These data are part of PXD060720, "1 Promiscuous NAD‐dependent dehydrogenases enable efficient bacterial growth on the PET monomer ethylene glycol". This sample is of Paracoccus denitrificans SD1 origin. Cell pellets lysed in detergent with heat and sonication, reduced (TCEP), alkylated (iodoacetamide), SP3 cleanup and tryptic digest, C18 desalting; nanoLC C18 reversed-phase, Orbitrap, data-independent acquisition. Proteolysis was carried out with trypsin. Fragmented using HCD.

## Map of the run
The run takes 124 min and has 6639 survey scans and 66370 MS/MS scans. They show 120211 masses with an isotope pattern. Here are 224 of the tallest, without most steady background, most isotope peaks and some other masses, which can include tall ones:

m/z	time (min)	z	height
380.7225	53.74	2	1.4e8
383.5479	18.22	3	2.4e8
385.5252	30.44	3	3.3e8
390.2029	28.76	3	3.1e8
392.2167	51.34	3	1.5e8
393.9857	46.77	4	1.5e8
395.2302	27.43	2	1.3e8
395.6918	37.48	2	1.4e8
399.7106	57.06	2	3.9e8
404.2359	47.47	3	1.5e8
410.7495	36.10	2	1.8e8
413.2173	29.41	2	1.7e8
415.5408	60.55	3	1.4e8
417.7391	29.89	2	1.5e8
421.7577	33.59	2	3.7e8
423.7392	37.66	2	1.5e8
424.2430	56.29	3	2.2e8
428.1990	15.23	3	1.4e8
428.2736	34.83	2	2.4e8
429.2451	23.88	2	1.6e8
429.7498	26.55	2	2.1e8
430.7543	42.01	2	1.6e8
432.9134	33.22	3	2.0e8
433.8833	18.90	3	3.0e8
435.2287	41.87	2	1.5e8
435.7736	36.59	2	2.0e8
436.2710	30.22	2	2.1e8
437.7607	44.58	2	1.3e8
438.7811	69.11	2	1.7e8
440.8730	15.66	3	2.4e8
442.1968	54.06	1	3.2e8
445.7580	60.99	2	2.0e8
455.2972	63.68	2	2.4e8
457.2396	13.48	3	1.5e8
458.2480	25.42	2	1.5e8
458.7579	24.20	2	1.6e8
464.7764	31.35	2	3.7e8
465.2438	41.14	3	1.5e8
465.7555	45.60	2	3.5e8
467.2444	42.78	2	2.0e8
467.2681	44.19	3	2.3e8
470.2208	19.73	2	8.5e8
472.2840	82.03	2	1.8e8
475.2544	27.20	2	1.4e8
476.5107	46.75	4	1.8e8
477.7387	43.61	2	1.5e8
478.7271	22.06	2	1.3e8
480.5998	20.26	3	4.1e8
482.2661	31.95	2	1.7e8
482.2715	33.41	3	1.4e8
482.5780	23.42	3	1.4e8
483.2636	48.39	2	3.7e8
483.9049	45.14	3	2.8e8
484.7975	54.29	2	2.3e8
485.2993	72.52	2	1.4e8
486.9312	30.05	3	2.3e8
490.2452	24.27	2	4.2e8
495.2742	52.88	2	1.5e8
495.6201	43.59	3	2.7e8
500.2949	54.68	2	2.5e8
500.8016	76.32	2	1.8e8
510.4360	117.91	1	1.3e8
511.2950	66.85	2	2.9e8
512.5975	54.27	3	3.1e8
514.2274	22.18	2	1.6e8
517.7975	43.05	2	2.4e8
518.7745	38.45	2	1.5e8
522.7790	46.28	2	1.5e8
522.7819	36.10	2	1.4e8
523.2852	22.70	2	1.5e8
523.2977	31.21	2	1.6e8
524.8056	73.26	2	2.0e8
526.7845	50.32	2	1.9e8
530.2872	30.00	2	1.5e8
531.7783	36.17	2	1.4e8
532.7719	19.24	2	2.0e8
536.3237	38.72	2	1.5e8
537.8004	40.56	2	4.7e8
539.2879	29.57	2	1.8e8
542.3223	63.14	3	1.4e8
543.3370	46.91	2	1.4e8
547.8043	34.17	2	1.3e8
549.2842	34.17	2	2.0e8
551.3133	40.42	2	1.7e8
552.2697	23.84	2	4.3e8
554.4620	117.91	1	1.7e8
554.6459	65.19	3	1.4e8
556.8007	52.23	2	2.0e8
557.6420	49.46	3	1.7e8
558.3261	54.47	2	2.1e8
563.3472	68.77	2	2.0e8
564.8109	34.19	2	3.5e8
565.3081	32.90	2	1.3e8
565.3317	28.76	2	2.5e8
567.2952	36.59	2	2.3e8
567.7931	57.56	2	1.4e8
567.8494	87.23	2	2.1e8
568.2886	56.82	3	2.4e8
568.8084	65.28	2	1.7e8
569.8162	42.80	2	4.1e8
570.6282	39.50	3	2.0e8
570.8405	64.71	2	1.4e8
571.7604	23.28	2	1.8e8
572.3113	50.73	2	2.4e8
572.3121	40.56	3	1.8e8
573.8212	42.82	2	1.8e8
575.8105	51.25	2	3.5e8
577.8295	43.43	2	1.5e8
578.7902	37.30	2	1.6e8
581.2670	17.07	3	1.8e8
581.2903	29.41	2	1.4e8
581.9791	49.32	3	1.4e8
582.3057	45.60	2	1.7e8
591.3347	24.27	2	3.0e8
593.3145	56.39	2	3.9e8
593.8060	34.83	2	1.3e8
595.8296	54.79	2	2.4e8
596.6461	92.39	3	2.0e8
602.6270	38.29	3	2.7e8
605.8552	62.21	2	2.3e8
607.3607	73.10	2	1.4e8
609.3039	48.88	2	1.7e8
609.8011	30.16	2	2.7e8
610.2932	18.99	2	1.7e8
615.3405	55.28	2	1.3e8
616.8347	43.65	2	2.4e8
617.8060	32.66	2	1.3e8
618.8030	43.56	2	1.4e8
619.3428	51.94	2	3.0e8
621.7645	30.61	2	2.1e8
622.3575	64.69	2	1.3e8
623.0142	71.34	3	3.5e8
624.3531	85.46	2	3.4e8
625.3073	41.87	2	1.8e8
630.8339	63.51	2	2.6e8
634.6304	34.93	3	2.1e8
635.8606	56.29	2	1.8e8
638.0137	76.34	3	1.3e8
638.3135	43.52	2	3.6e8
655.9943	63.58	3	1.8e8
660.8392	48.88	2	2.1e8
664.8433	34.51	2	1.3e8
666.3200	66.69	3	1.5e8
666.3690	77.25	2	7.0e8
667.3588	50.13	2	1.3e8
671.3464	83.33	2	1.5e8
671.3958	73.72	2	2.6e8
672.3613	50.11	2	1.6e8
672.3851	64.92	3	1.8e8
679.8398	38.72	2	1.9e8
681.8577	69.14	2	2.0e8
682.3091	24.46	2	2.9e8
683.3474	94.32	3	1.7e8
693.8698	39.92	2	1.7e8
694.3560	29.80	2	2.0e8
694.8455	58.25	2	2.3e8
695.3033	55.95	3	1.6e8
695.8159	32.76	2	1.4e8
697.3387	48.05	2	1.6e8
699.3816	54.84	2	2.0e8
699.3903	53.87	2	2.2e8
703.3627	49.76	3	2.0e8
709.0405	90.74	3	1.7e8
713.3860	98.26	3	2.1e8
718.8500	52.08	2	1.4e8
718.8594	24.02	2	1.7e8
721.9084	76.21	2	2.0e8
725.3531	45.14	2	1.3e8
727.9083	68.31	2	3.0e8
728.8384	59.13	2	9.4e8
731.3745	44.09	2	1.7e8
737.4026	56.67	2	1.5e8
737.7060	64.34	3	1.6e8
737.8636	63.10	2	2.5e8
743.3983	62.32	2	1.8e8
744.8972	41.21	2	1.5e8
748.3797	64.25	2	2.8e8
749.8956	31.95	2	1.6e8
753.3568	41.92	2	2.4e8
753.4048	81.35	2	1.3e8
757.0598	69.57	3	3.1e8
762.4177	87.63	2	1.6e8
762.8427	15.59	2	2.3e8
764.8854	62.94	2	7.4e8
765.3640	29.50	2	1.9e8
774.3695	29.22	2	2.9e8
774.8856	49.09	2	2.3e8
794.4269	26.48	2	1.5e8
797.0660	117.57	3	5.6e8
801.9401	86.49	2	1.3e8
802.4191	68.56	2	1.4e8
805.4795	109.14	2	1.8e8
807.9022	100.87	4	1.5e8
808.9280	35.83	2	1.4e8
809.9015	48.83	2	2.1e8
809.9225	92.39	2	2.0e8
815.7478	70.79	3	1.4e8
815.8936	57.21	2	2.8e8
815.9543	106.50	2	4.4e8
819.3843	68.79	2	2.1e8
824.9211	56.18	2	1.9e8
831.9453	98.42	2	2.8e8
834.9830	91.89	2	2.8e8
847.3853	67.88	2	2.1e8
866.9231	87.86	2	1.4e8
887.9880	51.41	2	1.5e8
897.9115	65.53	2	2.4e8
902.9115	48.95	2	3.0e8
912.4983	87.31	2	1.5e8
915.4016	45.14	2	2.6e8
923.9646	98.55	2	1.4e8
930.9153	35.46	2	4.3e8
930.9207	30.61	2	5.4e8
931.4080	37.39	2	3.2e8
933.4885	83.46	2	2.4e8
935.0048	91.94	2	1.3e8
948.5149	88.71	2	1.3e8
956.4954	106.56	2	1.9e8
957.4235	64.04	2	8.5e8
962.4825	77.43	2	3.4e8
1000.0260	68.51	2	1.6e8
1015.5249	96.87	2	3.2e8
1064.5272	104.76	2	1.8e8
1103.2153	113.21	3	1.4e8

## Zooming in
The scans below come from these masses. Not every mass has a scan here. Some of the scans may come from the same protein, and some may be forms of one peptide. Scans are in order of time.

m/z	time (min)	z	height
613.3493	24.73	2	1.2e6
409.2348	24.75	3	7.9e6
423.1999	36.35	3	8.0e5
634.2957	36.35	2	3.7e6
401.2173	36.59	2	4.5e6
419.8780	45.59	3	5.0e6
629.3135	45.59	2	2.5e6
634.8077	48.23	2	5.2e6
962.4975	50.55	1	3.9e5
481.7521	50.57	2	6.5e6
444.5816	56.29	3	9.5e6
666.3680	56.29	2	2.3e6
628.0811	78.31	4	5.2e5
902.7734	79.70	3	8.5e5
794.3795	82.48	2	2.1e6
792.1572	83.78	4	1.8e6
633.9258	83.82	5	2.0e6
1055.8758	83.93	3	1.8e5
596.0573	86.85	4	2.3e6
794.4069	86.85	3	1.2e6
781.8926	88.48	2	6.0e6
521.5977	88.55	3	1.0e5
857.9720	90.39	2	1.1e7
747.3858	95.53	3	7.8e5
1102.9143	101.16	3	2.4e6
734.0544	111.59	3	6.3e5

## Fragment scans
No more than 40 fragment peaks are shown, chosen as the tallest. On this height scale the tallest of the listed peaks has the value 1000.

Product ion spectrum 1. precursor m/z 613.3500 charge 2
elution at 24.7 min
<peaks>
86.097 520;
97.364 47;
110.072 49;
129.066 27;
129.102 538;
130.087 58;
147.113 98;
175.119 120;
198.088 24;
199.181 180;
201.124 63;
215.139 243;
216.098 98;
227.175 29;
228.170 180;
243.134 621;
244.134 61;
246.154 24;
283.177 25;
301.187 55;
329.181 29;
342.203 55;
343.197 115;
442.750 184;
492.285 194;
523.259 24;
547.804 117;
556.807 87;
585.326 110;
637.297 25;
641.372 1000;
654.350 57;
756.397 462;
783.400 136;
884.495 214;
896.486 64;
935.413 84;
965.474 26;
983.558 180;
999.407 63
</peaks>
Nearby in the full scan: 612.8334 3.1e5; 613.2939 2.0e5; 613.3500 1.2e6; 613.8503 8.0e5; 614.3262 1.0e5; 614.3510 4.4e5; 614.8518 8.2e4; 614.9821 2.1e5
Peaks accounted for: 641.372 -> y6, 243.134 -> b2, 86.097 -> Imm-L/I, 756.397 -> y7, 215.139 -> a2, 884.495 -> y8, 492.285 -> y9^2, 442.750 -> y8^2, 983.558 -> y9, 228.170 -> int VK, 175.119 -> y1, 547.804 -> y10-H2O^2, 343.197 -> int VKD, 585.326 -> b5, 556.807 -> y10^2, 342.203 -> b3, 246.154 -> y2
Potential peptides:
* IEVKDPNAIAR (confident, 99%)
From: Phenylacetate-coenzyme A ligase (Pden_4801, A1BBG8)

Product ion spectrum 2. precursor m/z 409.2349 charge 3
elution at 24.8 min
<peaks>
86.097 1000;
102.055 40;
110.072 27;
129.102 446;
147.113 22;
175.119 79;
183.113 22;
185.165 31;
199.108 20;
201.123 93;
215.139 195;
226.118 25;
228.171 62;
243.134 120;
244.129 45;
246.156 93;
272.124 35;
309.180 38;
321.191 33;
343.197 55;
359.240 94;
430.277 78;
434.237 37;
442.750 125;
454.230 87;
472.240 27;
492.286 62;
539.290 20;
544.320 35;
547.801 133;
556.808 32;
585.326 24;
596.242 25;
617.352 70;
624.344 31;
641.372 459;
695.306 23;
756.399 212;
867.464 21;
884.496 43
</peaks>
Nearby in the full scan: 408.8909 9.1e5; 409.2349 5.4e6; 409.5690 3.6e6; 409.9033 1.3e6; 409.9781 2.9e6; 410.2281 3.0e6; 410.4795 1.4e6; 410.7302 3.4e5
The same neutral mass as scan 1, in a different charge state and at about the same time. Recurring here: scan 1's y1, y2, y6, y7, y8, y8^2, y9^2 and y10^2.
Peaks accounted for: 86.097 -> Imm-L/I, 641.372 -> y6, 756.399 -> y7, 215.139 -> a2, 547.801 -> y10-H2O^2, 442.750 -> y8^2, 243.134 -> b2, 359.240 -> y3, 246.156 -> y2, 175.119 -> y1, 430.277 -> y4, 228.171 -> int VK, 492.286 -> y9^2, 343.197 -> int VKD, 244.129 -> int KD, 884.496 -> y8, 102.055 -> Imm-E, 434.237 -> b8^2, 544.320 -> y5, 321.191 -> y6^2, 556.808 -> y10^2, 624.344 -> y6-NH3, 472.240 -> int EVKD, 585.326 -> b5, 867.464 -> b8
Potential peptides:
* IEVKDPNAIAR (confident, 99%)
From: Phenylacetate-coenzyme A ligase (Pden_4801, A1BBG8)

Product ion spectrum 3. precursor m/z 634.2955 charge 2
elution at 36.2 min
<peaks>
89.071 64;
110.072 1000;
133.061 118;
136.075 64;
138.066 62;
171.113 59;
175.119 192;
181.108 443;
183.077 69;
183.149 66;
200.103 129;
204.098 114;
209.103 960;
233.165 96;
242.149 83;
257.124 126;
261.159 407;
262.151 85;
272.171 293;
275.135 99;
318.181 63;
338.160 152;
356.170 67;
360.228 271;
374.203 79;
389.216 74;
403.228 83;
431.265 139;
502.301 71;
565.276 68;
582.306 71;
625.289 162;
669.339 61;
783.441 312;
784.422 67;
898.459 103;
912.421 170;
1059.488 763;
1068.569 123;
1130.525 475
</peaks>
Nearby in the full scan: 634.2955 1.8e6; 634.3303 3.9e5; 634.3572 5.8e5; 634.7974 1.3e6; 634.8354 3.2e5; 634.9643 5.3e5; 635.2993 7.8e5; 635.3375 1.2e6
Peaks accounted for: 110.072 -> Imm-H, 209.103 -> b2, 1059.488 -> y8, 1130.525 -> y9, 181.108 -> a2, 175.119 -> y1, 912.421 -> y7, 625.289 -> precursor-H2O^2, 338.160 -> b3-H2O, 582.306 -> y4, 565.276 -> y4-NH3, 356.170 -> b3, 136.075 -> Imm-Y, 669.339 -> y5
Potential peptides:
* HAFENSPFYR (confident, 99%)
From: Phenylacetate-coenzyme A ligase (Pden_4801, A1BBG8)

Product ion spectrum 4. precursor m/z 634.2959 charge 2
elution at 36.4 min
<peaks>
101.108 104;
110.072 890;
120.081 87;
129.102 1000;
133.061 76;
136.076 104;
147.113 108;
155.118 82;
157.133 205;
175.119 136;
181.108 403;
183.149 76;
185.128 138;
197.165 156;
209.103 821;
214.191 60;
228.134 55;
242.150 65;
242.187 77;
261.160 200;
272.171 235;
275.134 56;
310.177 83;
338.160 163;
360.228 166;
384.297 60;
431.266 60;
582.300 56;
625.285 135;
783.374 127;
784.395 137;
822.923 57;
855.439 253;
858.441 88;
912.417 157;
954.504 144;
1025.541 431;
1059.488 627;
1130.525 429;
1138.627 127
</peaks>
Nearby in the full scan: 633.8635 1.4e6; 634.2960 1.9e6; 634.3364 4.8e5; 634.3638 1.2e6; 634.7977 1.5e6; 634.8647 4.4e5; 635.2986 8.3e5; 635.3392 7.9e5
Same precursor as scan 3 and at about the same time. The peaks in common include that scan's b2, y1, y4, y7, y8 and y9.
Peaks accounted for: 110.072 -> Imm-H, 209.103 -> b2, 1059.488 -> y8, 1130.525 -> y9, 181.108 -> a2, 338.160 -> b3-H2O, 912.417 -> y7, 175.119 -> y1, 625.285 -> precursor-H2O^2, 783.374 -> y6, 136.076 -> Imm-Y, 120.081 -> Imm-F, 582.300 -> y4
Potential peptides:
* HAFENSPFYR (confident, 99%)
From: Phenylacetate-coenzyme A ligase (Pden_4801, A1BBG8)
Apparently also in the isolation window: KIAVAAQQFYK (2+, m/z 633.86): 147.113 -> y1, 242.187 -> b2, 310.177 -> y2, 784.395 -> y6, 855.439 -> y7, 954.504 -> y8, 1025.541 -> y9, 1138.627 -> y10

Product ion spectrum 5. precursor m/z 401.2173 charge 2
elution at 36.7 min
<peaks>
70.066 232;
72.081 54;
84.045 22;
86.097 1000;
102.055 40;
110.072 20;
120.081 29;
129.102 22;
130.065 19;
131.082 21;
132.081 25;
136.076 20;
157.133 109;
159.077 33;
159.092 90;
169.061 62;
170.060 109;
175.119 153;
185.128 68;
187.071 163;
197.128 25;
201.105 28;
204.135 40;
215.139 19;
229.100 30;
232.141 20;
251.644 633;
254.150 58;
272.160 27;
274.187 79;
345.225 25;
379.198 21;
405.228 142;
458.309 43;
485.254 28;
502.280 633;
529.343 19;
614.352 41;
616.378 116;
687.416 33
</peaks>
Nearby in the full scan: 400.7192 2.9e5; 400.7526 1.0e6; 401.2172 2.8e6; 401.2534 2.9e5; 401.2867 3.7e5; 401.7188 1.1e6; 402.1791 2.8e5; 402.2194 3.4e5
Peaks accounted for: 86.097 -> Imm-L/I, 251.644 -> y4^2, 502.280 -> y4, 70.066 -> Imm-P, 187.071 -> b2, 175.119 -> y1, 405.228 -> y3, 274.187 -> y2, 169.061 -> b2-H2O, 72.081 -> Imm-V, 102.055 -> a1, 159.077 -> a2, 229.100 -> int PM, 485.254 -> y4-NH3, 201.105 -> int PM-CO, 272.160 -> a3, 84.045 -> Imm-E-H2O, 379.198 -> b4-H2O
Potential peptides:
* EGLPMVR (confident, 99%)
From: Phenylacetate-coenzyme A ligase (Pden_4801, A1BBG8)

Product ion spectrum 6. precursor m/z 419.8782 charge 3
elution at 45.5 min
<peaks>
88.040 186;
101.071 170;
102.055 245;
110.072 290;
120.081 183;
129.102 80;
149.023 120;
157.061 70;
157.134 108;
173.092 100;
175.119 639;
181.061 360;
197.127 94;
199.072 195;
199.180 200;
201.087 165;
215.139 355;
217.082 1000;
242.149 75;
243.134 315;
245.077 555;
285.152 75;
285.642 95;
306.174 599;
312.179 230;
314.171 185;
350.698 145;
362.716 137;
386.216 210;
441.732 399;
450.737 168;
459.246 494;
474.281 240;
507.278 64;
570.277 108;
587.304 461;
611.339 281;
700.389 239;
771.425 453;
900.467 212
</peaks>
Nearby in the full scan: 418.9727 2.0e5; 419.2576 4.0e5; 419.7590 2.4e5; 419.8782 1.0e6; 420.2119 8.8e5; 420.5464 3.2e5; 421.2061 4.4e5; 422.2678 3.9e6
Peaks accounted for: 217.082 -> a2, 175.119 -> y1, 245.077 -> b2, 459.246 -> y3, 587.304 -> y4, 771.425 -> y6, 441.732 -> y7-H2O^2, 215.139 -> int EI-CO, 243.134 -> int EI, 110.072 -> Imm-H, 102.055 -> Imm-E, 700.389 -> y5, 312.179 -> y2, 900.467 -> y7, 386.216 -> y6^2, 88.040 -> a1, 314.171 -> int IEA, 120.081 -> Imm-F, 101.071 -> Imm-Q, 450.737 -> y7^2, 201.087 -> int EA, 350.698 -> y5^2, 570.277 -> y4-NH3, 173.092 -> int EA-CO, 285.642 -> y4-NH3^2, 242.149 -> int LQ, 507.278 -> y8^2
Potential peptides:
* DEIEALQFHR (confident, 99%)
From: Phenylacetate-coenzyme A ligase (Pden_4801, A1BBG8)

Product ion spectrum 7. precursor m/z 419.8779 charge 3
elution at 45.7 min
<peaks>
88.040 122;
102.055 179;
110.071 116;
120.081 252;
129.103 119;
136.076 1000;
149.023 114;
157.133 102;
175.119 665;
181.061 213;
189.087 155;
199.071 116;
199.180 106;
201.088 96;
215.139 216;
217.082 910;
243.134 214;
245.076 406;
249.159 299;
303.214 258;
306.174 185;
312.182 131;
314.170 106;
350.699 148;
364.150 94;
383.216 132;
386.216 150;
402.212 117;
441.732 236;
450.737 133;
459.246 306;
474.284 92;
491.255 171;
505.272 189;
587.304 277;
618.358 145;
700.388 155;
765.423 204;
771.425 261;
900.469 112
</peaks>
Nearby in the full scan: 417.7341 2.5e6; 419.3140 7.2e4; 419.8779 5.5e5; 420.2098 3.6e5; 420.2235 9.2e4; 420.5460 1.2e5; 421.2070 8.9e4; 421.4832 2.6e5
Same precursor as scan 6 and at about the same time. Recurring here: scan 6's y3, y4, y5, y5^2, y6, y6^2, y7 and y7^2.
Peaks accounted for: 217.082 -> a2, 175.119 -> y1, 245.076 -> b2, 459.246 -> y3, 587.304 -> y4, 771.425 -> y6, 120.081 -> Imm-F, 441.732 -> y7-H2O^2, 215.139 -> int EI-CO, 243.134 -> int EI, 102.055 -> Imm-E, 700.388 -> y5, 386.216 -> y6^2, 350.699 -> y5^2, 450.737 -> y7^2, 88.040 -> a1, 110.071 -> Imm-H, 900.469 -> y7, 314.170 -> int IEA, 201.088 -> int EA
Potential peptides:
* DEIEALQFHR (confident, 99%)
From: Phenylacetate-coenzyme A ligase (Pden_4801, A1BBG8)

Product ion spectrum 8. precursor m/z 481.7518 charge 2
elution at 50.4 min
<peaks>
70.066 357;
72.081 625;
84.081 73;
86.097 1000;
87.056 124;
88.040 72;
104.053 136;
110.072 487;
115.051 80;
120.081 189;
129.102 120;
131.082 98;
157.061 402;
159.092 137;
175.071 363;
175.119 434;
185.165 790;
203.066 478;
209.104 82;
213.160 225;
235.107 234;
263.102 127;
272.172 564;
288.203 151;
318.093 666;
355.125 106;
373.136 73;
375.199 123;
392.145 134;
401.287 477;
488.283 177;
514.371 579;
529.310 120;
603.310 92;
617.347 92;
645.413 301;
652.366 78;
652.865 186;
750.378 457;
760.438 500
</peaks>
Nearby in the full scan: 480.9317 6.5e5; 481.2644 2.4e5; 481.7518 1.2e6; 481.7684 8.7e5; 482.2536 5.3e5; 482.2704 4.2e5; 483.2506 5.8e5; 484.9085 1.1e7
Peaks accounted for: 86.097 -> Imm-L/I, 318.093 -> b3, 514.371 -> y4, 760.438 -> y6, 203.066 -> b2, 401.287 -> y3, 175.119 -> y1, 175.071 -> a2, 645.413 -> y5, 288.203 -> y2, 104.053 -> Imm-M, 88.040 -> Imm-D
Potential peptides:
* SDDMIILR (confident, 99%)
From: Phenylacetate-coenzyme A ligase (Pden_4801, A1BBG8)

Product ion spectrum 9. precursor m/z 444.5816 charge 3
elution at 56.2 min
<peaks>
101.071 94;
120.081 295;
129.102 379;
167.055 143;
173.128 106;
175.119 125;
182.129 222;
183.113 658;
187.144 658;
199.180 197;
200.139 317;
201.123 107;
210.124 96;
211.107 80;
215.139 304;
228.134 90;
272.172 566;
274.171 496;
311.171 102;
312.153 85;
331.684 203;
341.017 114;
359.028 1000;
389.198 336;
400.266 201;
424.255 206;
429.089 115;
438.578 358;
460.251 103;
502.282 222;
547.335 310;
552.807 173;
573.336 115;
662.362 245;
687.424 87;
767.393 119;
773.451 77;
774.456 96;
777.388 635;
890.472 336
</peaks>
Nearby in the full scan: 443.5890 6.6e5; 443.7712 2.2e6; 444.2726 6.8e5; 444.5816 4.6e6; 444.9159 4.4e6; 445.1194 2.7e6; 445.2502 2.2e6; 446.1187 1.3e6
Peaks accounted for: 183.113 -> int VT-H2O, 187.144 -> int TL-CO, 777.388 -> y6, 272.172 -> y2, 274.171 -> y4^2, 438.578 -> precursor-H2O^3, 389.198 -> y6^2, 890.472 -> y7, 200.139 -> a2, 547.335 -> y4, 215.139 -> int TL, 120.081 -> Imm-F, 662.362 -> y5, 502.282 -> y8^2, 424.255 -> b4-H2O, 331.684 -> y5^2, 400.266 -> y3, 552.807 -> y9^2, 175.119 -> y1, 767.393 -> b7-H2O, 201.123 -> int VT, 173.128 -> int VT-CO, 311.171 -> b3-H2O, 210.124 -> b2-H2O, 101.071 -> a1, 228.134 -> b2, 312.153 -> b3-NH3, 211.107 -> b2-NH3
Potential peptides:
* QVTLIDDFKPR (confident, 99%)
From: Phenylacetate-coenzyme A ligase (Pden_4801, A1BBG8)

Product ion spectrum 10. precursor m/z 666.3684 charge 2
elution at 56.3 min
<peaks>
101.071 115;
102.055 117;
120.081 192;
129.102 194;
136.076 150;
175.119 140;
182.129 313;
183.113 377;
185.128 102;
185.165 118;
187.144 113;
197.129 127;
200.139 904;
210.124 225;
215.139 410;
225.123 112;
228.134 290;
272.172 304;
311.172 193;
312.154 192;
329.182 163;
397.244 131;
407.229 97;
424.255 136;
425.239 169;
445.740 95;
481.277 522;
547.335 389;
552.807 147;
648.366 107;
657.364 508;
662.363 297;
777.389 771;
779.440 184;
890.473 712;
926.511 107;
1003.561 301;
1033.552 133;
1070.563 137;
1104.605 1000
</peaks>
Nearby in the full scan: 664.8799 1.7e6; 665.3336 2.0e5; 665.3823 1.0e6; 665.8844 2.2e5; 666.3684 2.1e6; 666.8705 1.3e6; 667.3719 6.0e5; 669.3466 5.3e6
The same neutral mass as scan 9, in a different charge state and at about the same time. The peaks in common include scan 9's b2, y1, y2, y4, y5, y6, y7 and y9^2.
Peaks accounted for: 1104.605 -> y9, 200.139 -> a2, 777.389 -> y6, 890.473 -> y7, 657.364 -> precursor-H2O^2, 215.139 -> int TL, 547.335 -> y4, 272.172 -> y2, 1003.561 -> y8, 662.363 -> y5, 228.134 -> b2, 210.124 -> b2-H2O, 311.172 -> b3-H2O, 120.081 -> Imm-F, 312.154 -> b3-NH3, 425.239 -> b4-NH3, 329.182 -> b3, 552.807 -> y9^2, 175.119 -> y1, 424.255 -> b4-H2O, 197.129 -> int TL-H2O, 101.071 -> a1, 187.144 -> int TL-CO, 445.740 -> y7^2
Potential peptides:
* QVTLIDDFKPR (confident, 99%)
From: Phenylacetate-coenzyme A ligase (Pden_4801, A1BBG8)

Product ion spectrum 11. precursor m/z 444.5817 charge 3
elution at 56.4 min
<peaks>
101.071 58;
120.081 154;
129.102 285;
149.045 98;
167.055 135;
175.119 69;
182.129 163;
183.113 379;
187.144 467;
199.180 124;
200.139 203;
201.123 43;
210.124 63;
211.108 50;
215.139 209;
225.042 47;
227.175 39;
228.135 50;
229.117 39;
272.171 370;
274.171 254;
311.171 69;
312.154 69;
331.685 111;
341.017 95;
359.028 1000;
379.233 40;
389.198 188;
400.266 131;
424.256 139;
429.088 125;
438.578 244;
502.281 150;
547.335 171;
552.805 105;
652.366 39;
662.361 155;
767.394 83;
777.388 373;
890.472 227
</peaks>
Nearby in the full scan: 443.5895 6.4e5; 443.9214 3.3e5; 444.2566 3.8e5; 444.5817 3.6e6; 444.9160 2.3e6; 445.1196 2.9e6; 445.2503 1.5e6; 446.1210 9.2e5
The same precursor as scan 9 and at about the same time. Recurring here: scan 9's y4^2, y5, y5^2, y6, y6^2, y7, y8^2 and y9^2.
Peaks accounted for: 187.144 -> int TL-CO, 183.113 -> int VT-H2O, 777.388 -> y6, 272.171 -> y2, 274.171 -> y4^2, 438.578 -> precursor-H2O^3, 890.472 -> y7, 215.139 -> int TL, 200.139 -> a2, 389.198 -> y6^2, 547.335 -> y4, 662.361 -> y5, 120.081 -> Imm-F, 502.281 -> y8^2, 424.256 -> b4-H2O, 400.266 -> y3, 199.180 -> int LI-CO, 331.685 -> y5^2, 552.805 -> y9^2, 767.394 -> b7-H2O, 311.171 -> b3-H2O, 175.119 -> y1, 312.154 -> b3-NH3, 210.124 -> b2-H2O, 101.071 -> a1, 228.135 -> b2, 211.108 -> b2-NH3, 201.123 -> int VT, 229.117 -> int ID, 227.175 -> int LI, 652.366 -> b6-H2O
Potential peptides:
* QVTLIDDFKPR (confident, 99%)
From: Phenylacetate-coenzyme A ligase (Pden_4801, A1BBG8)

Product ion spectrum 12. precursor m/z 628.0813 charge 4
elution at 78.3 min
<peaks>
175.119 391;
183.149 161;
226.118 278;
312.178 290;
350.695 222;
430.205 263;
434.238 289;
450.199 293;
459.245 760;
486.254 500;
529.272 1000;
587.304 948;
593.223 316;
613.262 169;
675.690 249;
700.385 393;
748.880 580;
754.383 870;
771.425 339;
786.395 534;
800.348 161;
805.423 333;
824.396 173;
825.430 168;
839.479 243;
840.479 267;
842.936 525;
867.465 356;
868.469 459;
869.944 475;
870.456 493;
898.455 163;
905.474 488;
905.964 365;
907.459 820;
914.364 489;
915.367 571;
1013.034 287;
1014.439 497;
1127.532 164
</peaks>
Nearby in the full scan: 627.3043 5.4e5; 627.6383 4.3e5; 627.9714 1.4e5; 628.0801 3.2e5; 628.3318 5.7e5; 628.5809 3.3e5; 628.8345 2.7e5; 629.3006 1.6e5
Compared with scan 6, the neutral mass is about 1251.68 Da heavier. Shared peaks include scan 6's y1, y2, y3, y4, y5, y5^2 and y6.
Peaks accounted for: 587.304 -> y4, 907.459 -> y15^2, 459.245 -> y3, 748.880 -> b13^2, 786.395 -> y13^2, 842.936 -> y14^2, 486.254 -> b4, 869.944 -> b15^2, 700.385 -> y5, 175.119 -> y1, 771.425 -> y6, 805.423 -> b14^2, 312.178 -> y2, 430.205 -> int ASRD, 350.695 -> y5^2, 825.430 -> b7, 898.455 -> y15-H2O^2
Potential peptides:
* KELDPIEIASRDEIEALQFHR (confident, 99%)
From: Phenylacetate-coenzyme A ligase (Pden_4801, A1BBG8)

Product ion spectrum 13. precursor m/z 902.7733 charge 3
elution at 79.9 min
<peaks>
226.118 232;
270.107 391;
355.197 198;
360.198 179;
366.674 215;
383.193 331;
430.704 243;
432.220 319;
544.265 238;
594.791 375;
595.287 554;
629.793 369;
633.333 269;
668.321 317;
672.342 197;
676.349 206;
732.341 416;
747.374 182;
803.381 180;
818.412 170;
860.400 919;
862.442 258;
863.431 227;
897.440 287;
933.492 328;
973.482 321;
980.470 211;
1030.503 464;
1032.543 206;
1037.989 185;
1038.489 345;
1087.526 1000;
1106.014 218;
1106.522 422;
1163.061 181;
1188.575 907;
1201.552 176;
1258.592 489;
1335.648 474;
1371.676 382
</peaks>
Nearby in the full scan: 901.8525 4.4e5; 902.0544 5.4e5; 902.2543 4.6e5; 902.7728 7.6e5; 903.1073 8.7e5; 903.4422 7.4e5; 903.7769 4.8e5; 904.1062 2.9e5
Peaks accounted for: 1087.526 -> y11, 860.400 -> y8, 1188.575 -> y12, 595.287 -> y5, 1258.592 -> b12, 1335.648 -> y13, 1030.503 -> y10, 1106.522 -> y21^2 13C, 732.341 -> y6, 270.107 -> b3, 1371.676 -> b13, 594.791 -> y12^2, 629.793 -> b12^2, 1038.489 -> b10, 383.193 -> b4, 973.482 -> y9, 432.220 -> y4, 668.321 -> y13^2, 633.333 -> b6, 430.704 -> y8^2, 544.265 -> y11^2, 863.431 -> y17^2, 1106.014 -> y21^2, 366.674 -> y6^2, 980.470 -> y19^2, 355.197 -> a4, 747.374 -> b7, 803.381 -> y7, 1201.552 -> b11, 818.412 -> b8
Potential peptides:
* PGDILHNAYGYGLFTGGLGAHYGAER (confident, 99%)
From: Phenylacetate-coenzyme A ligase (Pden_4801, A1BBG8)

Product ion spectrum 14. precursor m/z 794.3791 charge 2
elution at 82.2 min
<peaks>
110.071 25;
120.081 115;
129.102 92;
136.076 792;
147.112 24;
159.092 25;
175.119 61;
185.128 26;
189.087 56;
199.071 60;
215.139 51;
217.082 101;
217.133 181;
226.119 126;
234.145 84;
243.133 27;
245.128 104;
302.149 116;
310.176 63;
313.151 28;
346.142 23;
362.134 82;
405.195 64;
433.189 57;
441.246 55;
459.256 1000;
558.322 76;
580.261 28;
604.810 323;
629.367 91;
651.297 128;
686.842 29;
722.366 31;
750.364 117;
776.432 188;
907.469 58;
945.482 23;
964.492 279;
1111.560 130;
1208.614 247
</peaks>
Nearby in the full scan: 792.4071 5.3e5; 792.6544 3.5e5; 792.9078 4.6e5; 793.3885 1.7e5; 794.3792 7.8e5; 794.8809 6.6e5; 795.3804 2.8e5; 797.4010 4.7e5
Peaks accounted for: 459.256 -> y4, 136.076 -> Imm-Y, 604.810 -> y11^2, 964.492 -> y9, 1208.614 -> y11, 776.432 -> y7, 217.133 -> int PF-CO, 1111.560 -> y10, 651.297 -> int PFGMFA, 226.119 -> int PQ, 302.149 -> int PFG, 120.081 -> Imm-F, 245.128 -> int PF, 217.082 -> b2, 129.102 -> y1-H2O, 629.367 -> y6, 234.145 -> y2, 362.134 -> b3-H2O, 558.322 -> y5, 199.071 -> b2-H2O, 907.469 -> y8, 433.189 -> int PFGM, 189.087 -> a2, 441.246 -> y4-H2O, 313.151 -> int PQS, 580.261 -> int PFGMF, 147.112 -> y1
Potential peptides:
* DTYPFGMFAVPQSK (confident, 99%)
From: Phenylacetate-coenzyme A ligase (Pden_4801, A1BBG8)

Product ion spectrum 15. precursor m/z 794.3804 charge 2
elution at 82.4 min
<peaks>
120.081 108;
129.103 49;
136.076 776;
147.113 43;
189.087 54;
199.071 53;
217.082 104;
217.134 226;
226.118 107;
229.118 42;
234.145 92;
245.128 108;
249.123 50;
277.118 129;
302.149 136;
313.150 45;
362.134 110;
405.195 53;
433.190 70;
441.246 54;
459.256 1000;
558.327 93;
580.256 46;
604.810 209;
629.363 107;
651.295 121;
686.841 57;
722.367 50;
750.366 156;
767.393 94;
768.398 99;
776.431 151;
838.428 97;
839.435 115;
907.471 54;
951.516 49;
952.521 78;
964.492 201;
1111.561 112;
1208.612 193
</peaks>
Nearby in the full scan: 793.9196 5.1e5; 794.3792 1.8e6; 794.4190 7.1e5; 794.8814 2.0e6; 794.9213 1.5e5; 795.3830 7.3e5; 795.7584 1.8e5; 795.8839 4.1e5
The same precursor as scan 14 and at about the same time. The peaks in common include scan 14's y5, y6, y7, y8, y9, y10, y11 and y11^2.
Peaks accounted for: 459.256 -> y4, 136.076 -> Imm-Y, 217.134 -> int PF-CO, 604.810 -> y11^2, 964.492 -> y9, 1208.612 -> y11, 776.431 -> y7, 302.149 -> int PFG, 651.295 -> int PFGMFA, 1111.561 -> y10, 362.134 -> b3-H2O, 120.081 -> Imm-F, 245.128 -> int PF, 629.363 -> y6, 226.118 -> int PQ, 217.082 -> b2, 558.327 -> y5, 234.145 -> y2, 433.190 -> int PFGM, 907.471 -> y8, 189.087 -> a2, 441.246 -> y4-H2O, 199.071 -> b2-H2O, 129.103 -> y1-H2O, 580.256 -> int PFGMF, 313.150 -> int PQS, 147.113 -> y1
Potential peptides:
* DTYPFGMFAVPQSK (confident, 99%)
From: Phenylacetate-coenzyme A ligase (Pden_4801, A1BBG8)

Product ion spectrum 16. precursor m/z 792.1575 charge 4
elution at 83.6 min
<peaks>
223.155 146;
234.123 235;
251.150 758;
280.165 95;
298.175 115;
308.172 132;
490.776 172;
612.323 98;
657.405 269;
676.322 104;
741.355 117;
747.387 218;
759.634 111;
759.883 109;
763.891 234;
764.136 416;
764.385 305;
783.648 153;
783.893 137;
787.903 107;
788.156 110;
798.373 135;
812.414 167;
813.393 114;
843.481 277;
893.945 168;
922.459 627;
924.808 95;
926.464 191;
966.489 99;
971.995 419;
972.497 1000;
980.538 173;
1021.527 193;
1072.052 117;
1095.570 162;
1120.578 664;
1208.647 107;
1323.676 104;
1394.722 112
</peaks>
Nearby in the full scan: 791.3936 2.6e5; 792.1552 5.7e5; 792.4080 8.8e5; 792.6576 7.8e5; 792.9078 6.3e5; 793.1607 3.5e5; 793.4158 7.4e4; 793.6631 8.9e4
Peaks accounted for: 972.497 -> y28^3, 251.150 -> b2, 1120.578 -> y20^2, 922.459 -> y16^2, 971.995 -> y17^2, 764.136 -> y29^4 13C, 764.385 -> y29^4 13C2, 843.481 -> y7, 657.405 -> y6, 763.891 -> y29^4, 747.387 -> y20^3, 1021.527 -> y18^2, 926.464 -> b10, 980.538 -> y8, 490.776 -> y8^2, 893.945 -> y15^2, 812.414 -> y14^2, 1095.570 -> y9, 223.155 -> a2, 798.373 -> b9, 308.172 -> b3, 1072.052 -> y19^2, 741.355 -> b8, 298.175 -> int PTV, 1394.722 -> y12, 788.156 -> precursor-NH3^4 13C, 787.903 -> precursor-NH3^4, 1208.647 -> y10, 1323.676 -> y11, 612.323 -> b13^2, 280.165 -> int PTV-H2O
Potential peptides:
* IHGSSGTTGKPTVVGYTQADIDHWANLIAR (confident, 99%)
From: Phenylacetate-coenzyme A ligase (Pden_4801, A1BBG8)

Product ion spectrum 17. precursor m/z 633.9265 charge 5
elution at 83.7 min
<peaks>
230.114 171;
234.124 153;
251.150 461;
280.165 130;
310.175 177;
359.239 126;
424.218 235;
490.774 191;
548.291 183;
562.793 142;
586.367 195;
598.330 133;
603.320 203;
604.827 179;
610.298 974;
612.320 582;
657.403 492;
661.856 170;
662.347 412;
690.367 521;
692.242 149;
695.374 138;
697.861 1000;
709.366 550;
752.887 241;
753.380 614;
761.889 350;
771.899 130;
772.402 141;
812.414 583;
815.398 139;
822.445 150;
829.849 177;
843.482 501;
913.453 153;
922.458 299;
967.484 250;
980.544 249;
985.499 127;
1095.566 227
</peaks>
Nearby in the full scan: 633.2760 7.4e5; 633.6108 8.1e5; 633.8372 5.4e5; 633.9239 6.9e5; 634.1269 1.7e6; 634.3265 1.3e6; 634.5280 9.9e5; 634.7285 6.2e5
The same neutral mass as scan 16, in a different charge state and at about the same time. Shared peaks include that scan's b13^2, y6, y7, y8, y8^2, y9, y14^2 and y16^2.
Peaks accounted for: 697.861 -> y12^2, 753.380 -> y13-NH3^2, 812.414 -> y14^2, 612.320 -> b13^2, 690.367 -> b15^2, 843.482 -> y7, 657.403 -> y6, 251.150 -> b2, 662.347 -> y11^2, 761.889 -> y13^2, 922.458 -> y16^2, 980.544 -> y8, 752.887 -> y13-H2O^2, 1095.566 -> y9, 603.320 -> b13-H2O^2, 586.367 -> y5, 490.774 -> y8^2, 548.291 -> y9^2, 604.827 -> y10^2, 230.114 -> int TQ, 661.856 -> b14^2, 913.453 -> b19-NH3^2, 562.793 -> b12^2, 772.402 -> b16^2 13C, 771.899 -> b16^2, 359.239 -> y3
Potential peptides:
* IHGSSGTTGKPTVVGYTQADIDHWANLIAR (confident, 99%)
From: Phenylacetate-coenzyme A ligase (Pden_4801, A1BBG8)

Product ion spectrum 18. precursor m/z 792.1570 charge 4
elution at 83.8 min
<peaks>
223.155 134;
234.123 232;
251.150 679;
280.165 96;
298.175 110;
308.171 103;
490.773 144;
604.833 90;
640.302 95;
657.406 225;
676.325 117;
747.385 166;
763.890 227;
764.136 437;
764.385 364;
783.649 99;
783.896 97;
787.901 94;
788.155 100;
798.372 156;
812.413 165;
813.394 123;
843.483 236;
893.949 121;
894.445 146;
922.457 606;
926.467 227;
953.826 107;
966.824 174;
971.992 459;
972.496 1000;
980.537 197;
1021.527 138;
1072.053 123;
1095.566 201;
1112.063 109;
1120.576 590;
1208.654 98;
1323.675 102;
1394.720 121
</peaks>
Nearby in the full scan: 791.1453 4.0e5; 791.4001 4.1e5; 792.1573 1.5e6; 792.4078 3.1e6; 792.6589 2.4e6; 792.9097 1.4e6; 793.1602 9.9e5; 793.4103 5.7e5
Same precursor as scan 16 and at about the same time. Recurring here: that scan's y16^2, y17^2, y18^2, y19^2, y20^2, y20^3, y28^3 and y29^4.
Peaks accounted for: 972.496 -> y28^3, 251.150 -> b2, 922.457 -> y16^2, 1120.576 -> y20^2, 971.992 -> y17^2, 764.136 -> y29^4 13C, 764.385 -> y29^4 13C2, 843.483 -> y7, 763.890 -> y29^4, 926.467 -> b10, 657.406 -> y6, 1095.566 -> y9, 980.537 -> y8, 747.385 -> y20^3, 812.413 -> y14^2, 798.372 -> b9, 894.445 -> y15^2 13C, 490.773 -> y8^2, 1021.527 -> y18^2, 223.155 -> a2, 1072.053 -> y19^2, 1394.720 -> y12, 893.949 -> y15^2, 298.175 -> int PTV, 1112.063 -> y20-NH3^2, 308.171 -> b3, 1323.675 -> y11, 788.155 -> precursor-NH3^4 13C, 1208.654 -> y10, 280.165 -> int PTV-H2O, 640.302 -> b7, 787.901 -> precursor-NH3^4, 604.833 -> y10^2
Potential peptides:
* IHGSSGTTGKPTVVGYTQADIDHWANLIAR (confident, 99%)
From: Phenylacetate-coenzyme A ligase (Pden_4801, A1BBG8)

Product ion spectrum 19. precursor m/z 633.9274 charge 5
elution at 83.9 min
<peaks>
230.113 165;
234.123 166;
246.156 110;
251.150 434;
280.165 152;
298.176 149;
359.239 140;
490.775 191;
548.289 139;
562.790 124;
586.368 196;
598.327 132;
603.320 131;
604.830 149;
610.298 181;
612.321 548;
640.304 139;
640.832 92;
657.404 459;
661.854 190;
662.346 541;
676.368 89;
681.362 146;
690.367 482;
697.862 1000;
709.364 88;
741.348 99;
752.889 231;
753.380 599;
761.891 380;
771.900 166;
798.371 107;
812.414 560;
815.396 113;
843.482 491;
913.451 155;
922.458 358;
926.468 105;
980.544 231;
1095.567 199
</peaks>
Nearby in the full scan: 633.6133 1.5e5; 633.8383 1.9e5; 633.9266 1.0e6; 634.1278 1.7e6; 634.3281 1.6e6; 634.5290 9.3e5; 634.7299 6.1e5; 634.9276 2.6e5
The same neutral mass as scan 16, in a different charge state and at about the same time. The peaks in common include that scan's b13^2, y6, y7, y8, y8^2, y9, y14^2 and y16^2.
Peaks accounted for: 697.862 -> y12^2, 753.380 -> y13-NH3^2, 812.414 -> y14^2, 612.321 -> b13^2, 662.346 -> y11^2, 843.482 -> y7, 690.367 -> b15^2, 657.404 -> y6, 251.150 -> b2, 761.891 -> y13^2, 922.458 -> y16^2, 980.544 -> y8, 752.889 -> y13-H2O^2, 1095.567 -> y9, 586.368 -> y5, 490.775 -> y8^2, 661.854 -> b14^2, 771.900 -> b16^2, 230.113 -> int TQ, 913.451 -> b19-NH3^2, 280.165 -> int PTV-H2O, 298.176 -> int PTV, 604.830 -> y10^2, 359.239 -> y3, 640.304 -> b7, 548.289 -> y9^2, 603.320 -> b13-H2O^2, 562.790 -> b12^2, 246.156 -> y2, 798.371 -> b9, 926.468 -> b10, 741.348 -> b8
Potential peptides:
* IHGSSGTTGKPTVVGYTQADIDHWANLIAR (confident, 99%)
From: Phenylacetate-coenzyme A ligase (Pden_4801, A1BBG8)

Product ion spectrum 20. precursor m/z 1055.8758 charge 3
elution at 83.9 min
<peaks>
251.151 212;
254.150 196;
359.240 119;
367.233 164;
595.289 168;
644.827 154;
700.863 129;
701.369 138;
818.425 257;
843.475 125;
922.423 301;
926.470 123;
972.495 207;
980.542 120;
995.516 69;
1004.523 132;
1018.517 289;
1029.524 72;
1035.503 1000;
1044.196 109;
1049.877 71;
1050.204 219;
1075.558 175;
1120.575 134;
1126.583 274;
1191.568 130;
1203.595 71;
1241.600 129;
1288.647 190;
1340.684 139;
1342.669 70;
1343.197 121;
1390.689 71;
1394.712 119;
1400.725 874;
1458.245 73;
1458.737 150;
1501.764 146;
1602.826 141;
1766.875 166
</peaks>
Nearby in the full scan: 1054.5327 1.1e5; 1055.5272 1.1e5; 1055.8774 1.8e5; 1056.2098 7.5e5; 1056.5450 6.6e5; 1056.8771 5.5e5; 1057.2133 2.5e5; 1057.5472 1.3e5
The same neutral mass as scan 16, at another charge and at about the same time. Recurring here: scan 16's b2, b10, y7, y8, y12, y20^2 and y28^3.
Peaks accounted for: 1050.204 -> precursor-NH3^3, 251.151 -> b2, 972.495 -> y28^3, 1458.737 -> y28^2 13C, 1120.575 -> y20^2, 843.475 -> y7, 926.470 -> b10, 980.542 -> y8, 1394.712 -> y12, 359.240 -> y3, 1458.245 -> y28^2, 1049.877 -> precursor-H2O^3
Potential peptides:
* IHGSSGTTGKPTVVGYTQADIDHWANLIAR (possible, 60%)
* something unlisted (possible, 40%)
From: Phenylacetate-coenzyme A ligase (Pden_4801, A1BBG8), if the peptide is right
Apparently also in the isolation window: HGHVNYDVIPGVIYTTPEVASVGLTEEAAK (3+, m/z 1056.21): 818.425 -> y8, 1004.523 -> y10, 1035.503 -> b9, 1075.558 -> y11, 1288.647 -> b12, 1400.725 -> y14, 1501.764 -> y15, 1602.826 -> y16, 1766.875 -> b16

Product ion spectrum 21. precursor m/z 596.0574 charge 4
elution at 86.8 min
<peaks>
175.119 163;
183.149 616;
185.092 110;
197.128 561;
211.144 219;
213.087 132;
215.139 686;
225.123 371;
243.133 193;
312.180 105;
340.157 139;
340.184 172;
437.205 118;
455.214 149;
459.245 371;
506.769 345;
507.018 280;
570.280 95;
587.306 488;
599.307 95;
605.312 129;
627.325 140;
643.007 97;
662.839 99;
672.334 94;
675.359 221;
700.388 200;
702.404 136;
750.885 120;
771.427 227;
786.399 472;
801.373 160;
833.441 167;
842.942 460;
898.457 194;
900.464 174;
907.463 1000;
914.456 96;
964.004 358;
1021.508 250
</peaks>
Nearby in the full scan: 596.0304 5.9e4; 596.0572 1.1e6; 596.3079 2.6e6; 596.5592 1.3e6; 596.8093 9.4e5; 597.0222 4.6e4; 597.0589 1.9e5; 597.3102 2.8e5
Against scan 12, this peptide measures about 128.10 Da lighter. The peaks in common include that scan's y2, y3, y4, y5, y6, y13^2, y14^2 and y15^2.
Peaks accounted for: 907.463 -> y15^2, 215.139 -> a2, 183.149 -> int PI-CO, 587.306 -> y4, 786.399 -> y13^2, 842.942 -> y14^2, 225.123 -> b2-H2O, 459.245 -> y3, 964.004 -> y16^2, 506.769 -> y17^4, 507.018 -> y17^4 13C, 771.427 -> y6, 675.359 -> y17^3, 211.144 -> int PI, 700.388 -> y5, 898.457 -> y15-H2O^2, 243.133 -> b2, 900.464 -> y7, 340.184 -> int PIE, 175.119 -> y1, 455.214 -> b4, 213.087 -> int DP, 605.312 -> y15^3, 750.885 -> y12^2, 437.205 -> b4-H2O, 185.092 -> int DP-CO, 312.180 -> y2, 643.007 -> y16^3, 570.280 -> y4-NH3
Potential peptides:
* ELDPIEIASRDEIEALQFHR (confident, 99%)
From: Phenylacetate-coenzyme A ligase (Pden_4801, A1BBG8)

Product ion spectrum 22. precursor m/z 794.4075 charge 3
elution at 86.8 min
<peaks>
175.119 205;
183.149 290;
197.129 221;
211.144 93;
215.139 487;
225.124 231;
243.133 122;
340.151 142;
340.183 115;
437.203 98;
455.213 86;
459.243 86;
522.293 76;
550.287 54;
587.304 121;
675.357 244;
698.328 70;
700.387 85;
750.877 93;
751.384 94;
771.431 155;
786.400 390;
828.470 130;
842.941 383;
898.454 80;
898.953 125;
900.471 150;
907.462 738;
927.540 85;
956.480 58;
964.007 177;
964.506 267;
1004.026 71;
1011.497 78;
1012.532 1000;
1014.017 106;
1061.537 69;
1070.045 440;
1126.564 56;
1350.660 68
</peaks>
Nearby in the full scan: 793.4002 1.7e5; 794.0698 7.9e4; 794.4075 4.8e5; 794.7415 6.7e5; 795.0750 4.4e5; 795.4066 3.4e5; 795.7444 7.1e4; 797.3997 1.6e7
Same neutral mass as scan 21, at another charge and at about the same time. The peaks in common include scan 21's y6, y7, y12^2, y13^2, y14^2, y15^2, y16^2 and y17^3.
Peaks accounted for: 1012.532 -> y17^2, 907.462 -> y15^2, 215.139 -> a2, 1070.045 -> y18^2, 786.400 -> y13^2, 842.941 -> y14^2, 183.149 -> int PI-CO, 964.506 -> y16^2 13C, 675.357 -> y17^3, 225.124 -> b2-H2O, 175.119 -> y1, 964.007 -> y16^2, 771.431 -> y6, 900.471 -> y7, 340.151 -> b3-H2O, 898.953 -> y15-NH3^2, 243.133 -> b2, 587.304 -> y4, 437.203 -> b4-H2O, 751.384 -> y12^2 13C, 750.877 -> y12^2, 211.144 -> int PI, 455.213 -> b4, 459.243 -> y3, 700.387 -> y5, 898.454 -> y15-H2O^2, 1004.026 -> y17-NH3^2, 1061.537 -> y18-NH3^2, 1350.660 -> b12-H2O, 550.287 -> b5-H2O
Potential peptides:
* ELDPIEIASRDEIEALQFHR (confident, 99%)
From: Phenylacetate-coenzyme A ligase (Pden_4801, A1BBG8)

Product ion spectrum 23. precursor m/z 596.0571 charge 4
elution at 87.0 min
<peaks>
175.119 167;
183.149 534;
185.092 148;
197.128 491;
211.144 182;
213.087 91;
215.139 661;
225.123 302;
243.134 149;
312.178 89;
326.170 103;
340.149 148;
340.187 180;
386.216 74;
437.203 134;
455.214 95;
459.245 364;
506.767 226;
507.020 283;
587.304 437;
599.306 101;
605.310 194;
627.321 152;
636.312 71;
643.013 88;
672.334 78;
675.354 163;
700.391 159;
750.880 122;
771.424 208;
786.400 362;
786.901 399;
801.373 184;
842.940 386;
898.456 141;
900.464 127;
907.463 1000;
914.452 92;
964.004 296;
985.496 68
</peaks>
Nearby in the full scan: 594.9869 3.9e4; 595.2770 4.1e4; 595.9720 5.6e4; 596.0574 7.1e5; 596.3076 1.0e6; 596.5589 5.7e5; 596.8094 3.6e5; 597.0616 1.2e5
The same precursor as scan 21 and at about the same time. Recurring here: that scan's y12^2, y13^2, y14^2, y15^2, y15^3, y16^2, y17^3 and y17^4.
Peaks accounted for: 907.463 -> y15^2, 215.139 -> a2, 183.149 -> int PI-CO, 587.304 -> y4, 786.901 -> y13^2 13C, 842.940 -> y14^2, 459.245 -> y3, 786.400 -> y13^2, 225.123 -> b2-H2O, 964.004 -> y16^2, 507.020 -> y17^4 13C, 506.767 -> y17^4, 771.424 -> y6, 605.310 -> y15^3, 211.144 -> int PI, 340.187 -> int PIE, 175.119 -> y1, 675.354 -> y17^3, 700.391 -> y5, 243.134 -> b2, 185.092 -> int DP-CO, 340.149 -> b3-H2O, 898.456 -> y15-H2O^2, 437.203 -> b4-H2O, 900.464 -> y7, 750.880 -> y12^2, 326.170 -> int LDP, 455.214 -> b4, 213.087 -> int DP, 312.178 -> y2, 386.216 -> y6^2
Potential peptides:
* ELDPIEIASRDEIEALQFHR (confident, 99%)
From: Phenylacetate-coenzyme A ligase (Pden_4801, A1BBG8)

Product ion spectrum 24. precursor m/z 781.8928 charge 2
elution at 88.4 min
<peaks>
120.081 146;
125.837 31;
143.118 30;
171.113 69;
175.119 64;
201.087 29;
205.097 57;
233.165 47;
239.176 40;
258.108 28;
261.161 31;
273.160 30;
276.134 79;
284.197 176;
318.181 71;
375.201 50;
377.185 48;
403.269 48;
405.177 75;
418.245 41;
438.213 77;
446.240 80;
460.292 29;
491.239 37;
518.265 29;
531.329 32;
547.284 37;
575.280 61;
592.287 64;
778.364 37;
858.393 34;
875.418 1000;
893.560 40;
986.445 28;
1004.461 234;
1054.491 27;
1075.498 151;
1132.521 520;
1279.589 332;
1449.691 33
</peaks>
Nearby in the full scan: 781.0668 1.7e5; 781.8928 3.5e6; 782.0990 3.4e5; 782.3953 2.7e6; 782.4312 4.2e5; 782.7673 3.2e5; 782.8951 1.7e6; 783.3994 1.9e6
Peaks accounted for: 875.418 -> y7, 1132.521 -> y10, 1279.589 -> y11, 1004.461 -> y8, 284.197 -> b3, 1075.498 -> y9, 120.081 -> Imm-F, 276.134 -> int FGA, 438.213 -> y7^2, 405.177 -> int FGAE, 318.181 -> int GIF, 171.113 -> b2, 175.119 -> y1, 592.287 -> y5, 205.097 -> int FG, 375.201 -> int GIFG, 233.165 -> int IF-CO, 491.239 -> y4, 778.364 -> y6, 858.393 -> y7-NH3, 1449.691 -> y13, 261.161 -> int IF, 143.118 -> a2, 201.087 -> int AE, 258.108 -> int GAE, 986.445 -> y8-H2O
Potential peptides:
* IGIFGAEPWTNAMR (confident, 99%)
From: Phenylacetate-coenzyme A ligase (Pden_4801, A1BBG8)

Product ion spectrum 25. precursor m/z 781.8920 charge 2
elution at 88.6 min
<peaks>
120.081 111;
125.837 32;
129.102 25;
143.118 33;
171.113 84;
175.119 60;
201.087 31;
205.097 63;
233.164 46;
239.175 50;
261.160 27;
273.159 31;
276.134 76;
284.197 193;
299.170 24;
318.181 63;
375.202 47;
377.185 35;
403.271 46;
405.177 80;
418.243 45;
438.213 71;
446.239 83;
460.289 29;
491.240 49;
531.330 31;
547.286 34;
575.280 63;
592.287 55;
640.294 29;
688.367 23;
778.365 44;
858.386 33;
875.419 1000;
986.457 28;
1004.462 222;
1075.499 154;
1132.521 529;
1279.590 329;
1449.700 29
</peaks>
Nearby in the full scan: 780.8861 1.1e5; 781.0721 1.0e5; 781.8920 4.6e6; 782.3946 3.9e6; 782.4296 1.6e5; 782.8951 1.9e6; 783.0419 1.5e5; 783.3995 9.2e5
Same precursor as scan 24 and at about the same time. The peaks in common include that scan's y6, y7, y7^2, y8, y9, y10, y11 and y13.
Peaks accounted for: 875.419 -> y7, 1132.521 -> y10, 1279.590 -> y11, 1004.462 -> y8, 284.197 -> b3, 1075.499 -> y9, 120.081 -> Imm-F, 171.113 -> b2, 405.177 -> int FGAE, 276.134 -> int FGA, 438.213 -> y7^2, 318.181 -> int GIF, 205.097 -> int FG, 175.119 -> y1, 592.287 -> y5, 491.240 -> y4, 375.202 -> int GIFG, 233.164 -> int IF-CO, 778.365 -> y6, 858.386 -> y7-NH3, 143.118 -> a2, 201.087 -> int AE, 640.294 -> y11^2, 1449.700 -> y13, 986.457 -> y8-H2O, 261.160 -> int IF, 688.367 -> b7
Potential peptides:
* IGIFGAEPWTNAMR (confident, 99%)
From: Phenylacetate-coenzyme A ligase (Pden_4801, A1BBG8)

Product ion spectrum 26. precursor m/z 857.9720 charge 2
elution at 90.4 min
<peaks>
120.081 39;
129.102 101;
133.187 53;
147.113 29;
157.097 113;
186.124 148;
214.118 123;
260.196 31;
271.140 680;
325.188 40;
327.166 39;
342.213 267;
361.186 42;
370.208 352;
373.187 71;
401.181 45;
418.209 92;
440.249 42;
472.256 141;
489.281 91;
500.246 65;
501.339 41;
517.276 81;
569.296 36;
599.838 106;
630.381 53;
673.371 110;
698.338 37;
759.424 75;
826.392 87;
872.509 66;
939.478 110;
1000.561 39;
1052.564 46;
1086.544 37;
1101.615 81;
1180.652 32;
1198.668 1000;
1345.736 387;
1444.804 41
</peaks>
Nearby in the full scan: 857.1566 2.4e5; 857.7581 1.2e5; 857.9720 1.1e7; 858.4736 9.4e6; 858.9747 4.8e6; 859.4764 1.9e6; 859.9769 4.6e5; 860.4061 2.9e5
Peaks accounted for: 1198.668 -> y10, 271.140 -> b3, 1345.736 -> y11, 370.208 -> b4, 342.213 -> a4, 186.124 -> int VN-CO, 214.118 -> int VN, 157.097 -> b2, 673.371 -> y11^2, 599.838 -> y10^2, 129.102 -> a2, 489.281 -> a5, 1101.615 -> y9, 517.276 -> b5, 759.424 -> y6, 872.509 -> y7, 500.246 -> b5-NH3, 630.381 -> y5, 440.249 -> int PTQI, 361.186 -> int NVF, 1444.804 -> y12, 501.339 -> y4, 327.166 -> int PTQ, 1000.561 -> y8, 120.081 -> Imm-F, 698.338 -> int PTQIEE, 569.296 -> int PTQIE, 1180.652 -> y10-H2O, 260.196 -> y2, 147.113 -> y1
Potential peptides:
* GVNVFPTQIEEQILK (confident, 99%)
From: Phenylacetate-coenzyme A ligase (Pden_4801, A1BBG8)

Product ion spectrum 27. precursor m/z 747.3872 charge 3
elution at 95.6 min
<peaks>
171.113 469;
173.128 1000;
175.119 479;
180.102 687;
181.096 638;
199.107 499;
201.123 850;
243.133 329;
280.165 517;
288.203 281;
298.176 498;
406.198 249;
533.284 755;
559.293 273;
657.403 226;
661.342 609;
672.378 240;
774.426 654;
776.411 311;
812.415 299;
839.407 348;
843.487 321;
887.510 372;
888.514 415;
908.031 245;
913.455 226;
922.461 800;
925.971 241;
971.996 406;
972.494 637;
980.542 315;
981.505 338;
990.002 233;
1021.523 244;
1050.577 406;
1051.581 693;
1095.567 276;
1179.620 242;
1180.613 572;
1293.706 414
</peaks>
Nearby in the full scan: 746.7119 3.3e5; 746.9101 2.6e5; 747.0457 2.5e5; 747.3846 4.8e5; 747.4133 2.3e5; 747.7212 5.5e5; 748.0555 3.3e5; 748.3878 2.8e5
Against scan 17, the neutral mass is about 925.46 Da lighter. Recurring here: scan 17's y6, y7, y8, y9, y14^2 and y16^2.
Peaks accounted for: 922.461 -> y16^2, 181.096 -> b2-H2O, 972.494 -> y17^2 13C, 280.165 -> b3-H2O, 199.107 -> b2, 298.176 -> b3, 175.119 -> y1, 171.113 -> a2, 971.996 -> y17^2, 843.487 -> y7, 980.542 -> y8, 812.415 -> y14^2, 1095.567 -> y9, 1021.523 -> y18^2, 913.455 -> y16-H2O^2, 657.403 -> y6
Potential peptides:
* PTVVGYTQADIDHWANLIAR (probable, 90%)
From: Phenylacetate-coenzyme A ligase (Pden_4801, A1BBG8)

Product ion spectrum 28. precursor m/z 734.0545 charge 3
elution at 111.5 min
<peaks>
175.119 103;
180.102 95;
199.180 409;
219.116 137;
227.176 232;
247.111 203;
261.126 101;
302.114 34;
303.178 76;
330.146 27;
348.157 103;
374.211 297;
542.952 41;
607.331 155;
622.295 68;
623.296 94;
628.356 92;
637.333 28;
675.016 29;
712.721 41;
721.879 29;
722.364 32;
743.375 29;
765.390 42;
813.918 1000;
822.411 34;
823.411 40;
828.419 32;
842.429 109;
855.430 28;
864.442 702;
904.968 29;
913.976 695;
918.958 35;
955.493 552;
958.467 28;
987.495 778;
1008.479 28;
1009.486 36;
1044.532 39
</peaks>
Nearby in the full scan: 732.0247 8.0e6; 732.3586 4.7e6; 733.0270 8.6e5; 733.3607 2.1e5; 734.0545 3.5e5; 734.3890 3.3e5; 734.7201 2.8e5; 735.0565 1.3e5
Peaks accounted for: 813.918 -> y13^2, 987.495 -> y16^2, 864.442 -> y14^2, 913.976 -> y15^2, 955.493 -> y16-CH4SO^2, 199.180 -> a2, 374.211 -> b3, 227.176 -> b2, 247.111 -> int M[Oxidation]V, 607.331 -> y4, 219.116 -> int M[Oxidation]V-CO, 175.119 -> y1, 348.157 -> int M[Oxidation]VT, 261.126 -> int IM[Oxidation], 765.390 -> y12^2, 712.721 -> precursor-CH4SO^3, 722.364 -> y5, 721.879 -> y11^2, 904.968 -> y15-H2O^2, 855.430 -> y14-H2O^2, 330.146 -> int M[Oxidation]VT-H2O
Potential peptides:
* IIM[Oxidation]VTPSYMLSILDEFRR (confident, 99%)
From: Phenylacetate-coenzyme A ligase (Pden_4801, A1BBG8)

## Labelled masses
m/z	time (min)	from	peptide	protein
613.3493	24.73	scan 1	IEVKDPNAIAR	Phenylacetate-coenzyme A ligase (A1BBG8)
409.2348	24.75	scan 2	IEVKDPNAIAR	Phenylacetate-coenzyme A ligase (A1BBG8)
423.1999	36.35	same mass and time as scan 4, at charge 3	HAFENSPFYR	Phenylacetate-coenzyme A ligase (A1BBG8)
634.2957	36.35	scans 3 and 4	HAFENSPFYR	Phenylacetate-coenzyme A ligase (A1BBG8)
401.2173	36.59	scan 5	EGLPMVR	Phenylacetate-coenzyme A ligase (A1BBG8)
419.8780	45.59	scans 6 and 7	DEIEALQFHR	Phenylacetate-coenzyme A ligase (A1BBG8)
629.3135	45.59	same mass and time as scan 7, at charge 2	DEIEALQFHR	Phenylacetate-coenzyme A ligase (A1BBG8)
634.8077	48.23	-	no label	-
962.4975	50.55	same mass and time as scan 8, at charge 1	SDDMIILR	Phenylacetate-coenzyme A ligase (A1BBG8)
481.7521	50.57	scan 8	SDDMIILR	Phenylacetate-coenzyme A ligase (A1BBG8)
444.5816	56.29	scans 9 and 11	QVTLIDDFKPR	Phenylacetate-coenzyme A ligase (A1BBG8)
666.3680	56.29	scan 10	QVTLIDDFKPR	Phenylacetate-coenzyme A ligase (A1BBG8)
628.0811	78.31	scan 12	KELDPIEIASRDEIEALQFHR	Phenylacetate-coenzyme A ligase (A1BBG8)
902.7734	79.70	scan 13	PGDILHNAYGYGLFTGGLGAHYGAER	Phenylacetate-coenzyme A ligase (A1BBG8)
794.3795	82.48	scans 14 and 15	DTYPFGMFAVPQSK	Phenylacetate-coenzyme A ligase (A1BBG8)
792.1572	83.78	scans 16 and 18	IHGSSGTTGKPTVVGYTQADIDHWANLIAR	Phenylacetate-coenzyme A ligase (A1BBG8)
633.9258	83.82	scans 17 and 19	IHGSSGTTGKPTVVGYTQADIDHWANLIAR	Phenylacetate-coenzyme A ligase (A1BBG8)
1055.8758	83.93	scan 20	IHGSSGTTGKPTVVGYTQADIDHWANLIAR (uncertain)	Phenylacetate-coenzyme A ligase (A1BBG8), if the peptide is right
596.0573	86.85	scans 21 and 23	ELDPIEIASRDEIEALQFHR	Phenylacetate-coenzyme A ligase (A1BBG8)
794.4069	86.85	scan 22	ELDPIEIASRDEIEALQFHR	Phenylacetate-coenzyme A ligase (A1BBG8)
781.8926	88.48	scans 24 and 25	IGIFGAEPWTNAMR	Phenylacetate-coenzyme A ligase (A1BBG8)
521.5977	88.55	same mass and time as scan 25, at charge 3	IGIFGAEPWTNAMR	Phenylacetate-coenzyme A ligase (A1BBG8)
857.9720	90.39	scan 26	GVNVFPTQIEEQILK	Phenylacetate-coenzyme A ligase (A1BBG8)
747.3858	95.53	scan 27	PTVVGYTQADIDHWANLIAR	Phenylacetate-coenzyme A ligase (A1BBG8)
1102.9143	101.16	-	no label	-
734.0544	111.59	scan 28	IIM[Oxidation]VTPSYMLSILDEFRR	Phenylacetate-coenzyme A ligase (A1BBG8)

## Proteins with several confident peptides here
- Scans 1, 2, 3, 4, 5, 6, 7, 8, 9, 10, 11, 12, 13, 14, 15, 16, 17, 18, 19, 21, 22, 23, 24, 25, 26, 27 and 28: 15 peptides of Phenylacetate-coenzyme A ligase (Pden_4801, A1BBG8). These scans cover residues 9-29, 36-45, 77-90, 94-123, 132-157, 173-201, 213-226, 298-304, 331-353 and 411-421 of its 436 residues. Scan 20 may belong here too.